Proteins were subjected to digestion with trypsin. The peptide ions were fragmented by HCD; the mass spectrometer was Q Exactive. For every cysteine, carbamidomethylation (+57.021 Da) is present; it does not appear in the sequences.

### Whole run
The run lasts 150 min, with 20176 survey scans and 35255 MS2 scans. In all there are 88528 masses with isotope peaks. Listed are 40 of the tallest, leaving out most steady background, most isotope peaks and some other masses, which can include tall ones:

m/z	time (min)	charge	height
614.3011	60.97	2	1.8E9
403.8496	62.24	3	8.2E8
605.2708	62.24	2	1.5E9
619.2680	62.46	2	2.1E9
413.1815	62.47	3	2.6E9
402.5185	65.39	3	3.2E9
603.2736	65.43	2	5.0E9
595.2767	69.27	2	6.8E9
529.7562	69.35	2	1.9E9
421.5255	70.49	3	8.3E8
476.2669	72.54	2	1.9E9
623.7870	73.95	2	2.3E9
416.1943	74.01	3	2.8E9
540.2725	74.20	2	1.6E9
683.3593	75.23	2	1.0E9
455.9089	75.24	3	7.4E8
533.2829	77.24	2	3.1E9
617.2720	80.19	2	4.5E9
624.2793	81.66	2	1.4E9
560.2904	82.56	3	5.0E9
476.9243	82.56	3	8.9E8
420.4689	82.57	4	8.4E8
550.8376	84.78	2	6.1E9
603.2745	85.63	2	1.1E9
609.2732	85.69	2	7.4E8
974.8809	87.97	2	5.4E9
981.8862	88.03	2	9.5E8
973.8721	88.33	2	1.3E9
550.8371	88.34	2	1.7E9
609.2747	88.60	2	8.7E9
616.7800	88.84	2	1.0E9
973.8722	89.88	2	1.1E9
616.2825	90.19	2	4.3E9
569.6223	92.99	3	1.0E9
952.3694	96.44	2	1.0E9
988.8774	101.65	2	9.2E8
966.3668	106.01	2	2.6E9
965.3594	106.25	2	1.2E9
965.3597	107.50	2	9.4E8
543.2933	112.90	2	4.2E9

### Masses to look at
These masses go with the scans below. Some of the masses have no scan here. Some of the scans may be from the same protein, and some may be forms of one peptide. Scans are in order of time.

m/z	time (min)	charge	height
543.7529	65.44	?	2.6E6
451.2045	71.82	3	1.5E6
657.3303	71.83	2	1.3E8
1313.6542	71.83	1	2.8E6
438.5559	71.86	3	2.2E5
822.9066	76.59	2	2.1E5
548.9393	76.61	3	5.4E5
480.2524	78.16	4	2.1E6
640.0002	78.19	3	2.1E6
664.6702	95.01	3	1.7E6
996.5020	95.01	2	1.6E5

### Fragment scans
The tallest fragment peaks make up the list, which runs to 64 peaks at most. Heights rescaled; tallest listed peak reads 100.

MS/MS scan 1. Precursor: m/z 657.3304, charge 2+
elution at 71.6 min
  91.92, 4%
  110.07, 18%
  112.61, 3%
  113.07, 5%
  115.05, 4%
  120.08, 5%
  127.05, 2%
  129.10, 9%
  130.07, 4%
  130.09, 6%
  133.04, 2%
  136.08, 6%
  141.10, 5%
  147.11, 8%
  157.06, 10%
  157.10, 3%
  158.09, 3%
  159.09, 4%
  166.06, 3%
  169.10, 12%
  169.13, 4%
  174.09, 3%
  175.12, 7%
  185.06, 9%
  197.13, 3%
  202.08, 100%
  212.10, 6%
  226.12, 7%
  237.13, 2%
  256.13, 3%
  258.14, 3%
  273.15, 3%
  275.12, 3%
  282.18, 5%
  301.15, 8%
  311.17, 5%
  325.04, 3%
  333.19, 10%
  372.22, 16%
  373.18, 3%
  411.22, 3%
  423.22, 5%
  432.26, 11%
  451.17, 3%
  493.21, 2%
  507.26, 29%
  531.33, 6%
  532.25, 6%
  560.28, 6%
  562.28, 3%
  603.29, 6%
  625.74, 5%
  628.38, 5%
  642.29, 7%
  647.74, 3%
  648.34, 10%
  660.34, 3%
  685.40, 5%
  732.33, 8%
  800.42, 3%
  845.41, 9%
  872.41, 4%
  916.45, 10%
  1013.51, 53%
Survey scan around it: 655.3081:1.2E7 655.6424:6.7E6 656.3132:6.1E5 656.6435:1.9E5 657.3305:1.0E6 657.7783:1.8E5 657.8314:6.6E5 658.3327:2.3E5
Possible identities:
#1 SNVPALEACPQK | 99%
Fragment assignments: 129.10 y(1)-H2O, 130.09 y(1)-NH3, 133.04 imm. C(cam), 141.10 PA-CO internal, 147.11 y(1), 169.10 PA internal, 169.13 VP-CO internal, 174.09 a(2), 185.06 b(2)-NH3, 197.13 VP internal, 202.08 b(2), 226.12 PQ internal, 258.14 y(2)-NH3, 273.15 a(3), 282.18 PAL internal, 301.15 b(3), 311.17 NVP internal, 372.22 y(3), 411.22 PALE internal, 507.26 y(9)^2+, 532.25 y(4), 603.29 y(5), 642.29 PALEAC internal, 732.33 y(6), 845.41 y(7), 916.45 y(8), 1013.51 y(9)

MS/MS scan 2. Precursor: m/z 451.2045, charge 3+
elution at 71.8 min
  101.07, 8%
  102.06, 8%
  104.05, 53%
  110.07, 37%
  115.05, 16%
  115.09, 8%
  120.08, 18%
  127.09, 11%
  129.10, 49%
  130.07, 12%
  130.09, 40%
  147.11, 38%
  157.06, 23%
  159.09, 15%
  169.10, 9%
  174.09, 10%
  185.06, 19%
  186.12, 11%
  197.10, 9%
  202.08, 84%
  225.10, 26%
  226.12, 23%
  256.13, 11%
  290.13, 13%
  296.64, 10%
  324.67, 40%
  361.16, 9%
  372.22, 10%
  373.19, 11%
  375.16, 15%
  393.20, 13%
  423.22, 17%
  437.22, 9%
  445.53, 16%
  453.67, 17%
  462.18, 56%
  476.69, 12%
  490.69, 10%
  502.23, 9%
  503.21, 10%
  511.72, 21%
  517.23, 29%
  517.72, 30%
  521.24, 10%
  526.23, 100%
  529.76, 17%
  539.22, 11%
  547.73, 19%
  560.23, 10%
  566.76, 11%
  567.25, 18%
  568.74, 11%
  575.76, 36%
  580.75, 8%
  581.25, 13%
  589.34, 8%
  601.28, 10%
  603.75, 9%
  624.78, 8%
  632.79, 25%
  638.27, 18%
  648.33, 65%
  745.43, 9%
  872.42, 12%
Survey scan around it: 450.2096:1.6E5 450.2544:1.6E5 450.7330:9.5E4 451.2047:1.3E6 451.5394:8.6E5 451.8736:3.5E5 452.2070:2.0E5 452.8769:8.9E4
Possible identities:
#1 SNVPALEACPQK with a calcium ion in place of two protons (+37.947 Da) (unlocalised) | 40%
Fragment assignments: 101.07 imm. Q, 129.10 y(1)-H2O, 130.09 y(1)-NH3, 147.11 y(1), 174.09 a(2), 185.06 b(2)-NH3, 202.08 b(2), 372.22 y(3), 445.53 precursor-NH3^3+, 517.23 y(9)-H2O^2+, 517.72 y(9)-NH3^2+, 526.23 y(9)^2+, 566.76 y(10)-H2O^2+, 567.25 y(10)-NH3^2+, 575.76 y(10)^2+, 632.79 y(11)^2+

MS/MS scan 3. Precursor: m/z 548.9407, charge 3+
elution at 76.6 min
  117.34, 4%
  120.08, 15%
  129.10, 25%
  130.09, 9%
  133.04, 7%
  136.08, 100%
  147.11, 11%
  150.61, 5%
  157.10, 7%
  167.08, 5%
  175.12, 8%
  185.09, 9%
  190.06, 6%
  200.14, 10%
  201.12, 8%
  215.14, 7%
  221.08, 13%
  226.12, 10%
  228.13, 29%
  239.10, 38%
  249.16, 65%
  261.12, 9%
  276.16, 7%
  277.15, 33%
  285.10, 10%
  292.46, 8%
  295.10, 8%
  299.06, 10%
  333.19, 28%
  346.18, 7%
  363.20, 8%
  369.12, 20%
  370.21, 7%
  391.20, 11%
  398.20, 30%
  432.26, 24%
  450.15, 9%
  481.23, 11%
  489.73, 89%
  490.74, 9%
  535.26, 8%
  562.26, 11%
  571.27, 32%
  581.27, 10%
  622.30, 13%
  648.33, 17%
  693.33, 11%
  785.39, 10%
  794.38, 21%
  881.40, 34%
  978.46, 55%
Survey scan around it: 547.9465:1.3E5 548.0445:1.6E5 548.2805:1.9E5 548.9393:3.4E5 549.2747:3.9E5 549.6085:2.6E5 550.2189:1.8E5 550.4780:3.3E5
Possible identities:
#1 GGIYLYPSTASHPD(-h2o)GK | 85%
Fragment assignments: 129.10 y(1)-H2O, 130.09 y(1)-NH3, 136.08 imm. Y, 147.11 y(1), 157.10 PS-CO internal, 167.08 PS-H2O internal, 185.09 PS internal, 200.14 a(3), 228.13 b(3), 249.16 IY-CO internal, 261.12 YP internal, 277.15 IY internal, 363.20 a(4), 391.20 b(4), 398.20 y(4), 481.23 y(10)-NH3^2+, 489.73 y(10)^2+, 535.26 y(5), 562.26 y(11)-H2O^2+, 571.27 y(11)^2+, 581.27 PSTASH internal, 622.30 y(6), 693.33 y(7), 785.39 y(15)-H2O^2+, 794.38 y(8), 881.40 y(9), 978.46 y(10)

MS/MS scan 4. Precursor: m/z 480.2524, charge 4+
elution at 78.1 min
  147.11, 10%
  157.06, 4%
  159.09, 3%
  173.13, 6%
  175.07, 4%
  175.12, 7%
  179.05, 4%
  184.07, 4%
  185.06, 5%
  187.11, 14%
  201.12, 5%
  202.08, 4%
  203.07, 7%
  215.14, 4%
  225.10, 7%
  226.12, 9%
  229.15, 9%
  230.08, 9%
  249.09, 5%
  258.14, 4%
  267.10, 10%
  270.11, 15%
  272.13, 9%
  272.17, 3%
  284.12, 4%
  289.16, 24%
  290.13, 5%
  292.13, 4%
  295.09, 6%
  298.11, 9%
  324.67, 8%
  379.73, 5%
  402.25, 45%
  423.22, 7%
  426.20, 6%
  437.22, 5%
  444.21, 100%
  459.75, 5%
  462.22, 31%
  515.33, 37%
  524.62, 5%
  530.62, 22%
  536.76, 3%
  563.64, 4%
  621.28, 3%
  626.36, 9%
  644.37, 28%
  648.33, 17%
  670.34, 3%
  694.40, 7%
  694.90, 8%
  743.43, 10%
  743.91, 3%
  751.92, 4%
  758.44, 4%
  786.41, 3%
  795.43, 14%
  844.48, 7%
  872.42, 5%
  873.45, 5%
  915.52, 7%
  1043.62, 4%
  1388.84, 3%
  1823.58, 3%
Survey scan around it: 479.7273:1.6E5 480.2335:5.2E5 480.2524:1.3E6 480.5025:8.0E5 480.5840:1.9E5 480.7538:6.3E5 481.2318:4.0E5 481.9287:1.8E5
Possible identities:
#1 NDVSDSDKKATIELLNR | 99%
Fragment assignments: 175.12 y(1), 202.08 a(2), 230.08 b(2), 272.13 y(2)-NH3, 289.16 y(2), 402.25 y(3), 515.33 y(4), 530.62 y(14)^3+, 563.64 y(15)^3+, 626.36 y(5)-H2O, 644.37 y(5), 694.40 y(12)^2+, 694.90 y(12)^2+ isotope, 751.92 y(13)^2+, 795.43 y(14)^2+

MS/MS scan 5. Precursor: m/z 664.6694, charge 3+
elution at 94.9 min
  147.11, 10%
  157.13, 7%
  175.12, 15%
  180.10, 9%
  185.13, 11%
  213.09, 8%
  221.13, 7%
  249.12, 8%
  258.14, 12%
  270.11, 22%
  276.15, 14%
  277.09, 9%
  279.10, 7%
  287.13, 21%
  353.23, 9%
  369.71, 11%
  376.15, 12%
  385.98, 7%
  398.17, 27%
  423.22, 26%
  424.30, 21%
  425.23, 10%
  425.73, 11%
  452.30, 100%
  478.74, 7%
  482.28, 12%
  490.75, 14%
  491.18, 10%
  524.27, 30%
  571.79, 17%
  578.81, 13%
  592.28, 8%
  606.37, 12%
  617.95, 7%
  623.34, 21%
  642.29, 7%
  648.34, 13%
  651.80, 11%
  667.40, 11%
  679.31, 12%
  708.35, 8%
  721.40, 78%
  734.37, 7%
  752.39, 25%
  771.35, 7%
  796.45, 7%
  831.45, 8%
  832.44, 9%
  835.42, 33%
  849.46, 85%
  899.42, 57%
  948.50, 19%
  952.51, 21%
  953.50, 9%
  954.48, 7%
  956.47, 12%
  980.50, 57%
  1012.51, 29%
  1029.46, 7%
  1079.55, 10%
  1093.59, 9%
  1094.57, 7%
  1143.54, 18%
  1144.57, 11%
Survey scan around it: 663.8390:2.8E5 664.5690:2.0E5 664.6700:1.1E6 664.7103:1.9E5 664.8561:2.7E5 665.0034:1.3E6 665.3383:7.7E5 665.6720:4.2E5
Possible identities:
#1 RPVVPGDQMIM(ox)EVTFEK | 99%
Fragment assignments: 147.11 y(1), 221.13 TF-CO internal, 249.12 TF internal, 258.14 y(2)-H2O, 270.11 PGD internal, 276.15 y(2), 277.09 M(ox)E internal, 353.23 b(3), 376.15 M(ox)EV internal, 398.17 PGDQ internal, 423.22 y(3), 424.30 a(4), 425.23 b(8)^2+, 425.73 b(8)^2+ isotope, 452.30 b(4), 490.75 b(9)^2+, 524.27 y(4), 606.37 b(6), 623.34 y(5), 642.29 PGDQMI internal, 721.40 b(7), 734.37 y(6)-H2O, 752.39 y(6), 831.45 b(8)-H2O, 832.44 b(8)-NH3, 835.42 y(7)-CH4SO, 849.46 b(8), 899.42 y(7), 948.50 y(8)-CH4SO, 952.51 a(9), 980.50 b(9), 1012.51 y(8), 1079.55 y(9)-CH4SO, 1093.59 b(10), 1143.54 y(9)

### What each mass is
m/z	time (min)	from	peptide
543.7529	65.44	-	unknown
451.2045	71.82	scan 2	SNVPALEACPQK and a calcium ion in place of two protons (+37.947 Da), position not fixed by the fragments (only a guess)
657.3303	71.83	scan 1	SNVPALEACPQK
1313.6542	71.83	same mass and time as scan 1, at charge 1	SNVPALEACPQK
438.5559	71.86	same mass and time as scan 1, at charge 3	SNVPALEACPQK
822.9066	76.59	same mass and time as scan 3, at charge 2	GGIYLYPSTASHPD(-h2o)GK
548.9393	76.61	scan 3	GGIYLYPSTASHPD(-h2o)GK
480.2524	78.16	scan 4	NDVSDSDKKATIELLNR
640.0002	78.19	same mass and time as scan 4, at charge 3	NDVSDSDKKATIELLNR
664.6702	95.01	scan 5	RPVVPGDQMIM(ox)EVTFEK
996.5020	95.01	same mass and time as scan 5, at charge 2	RPVVPGDQMIM(ox)EVTFEK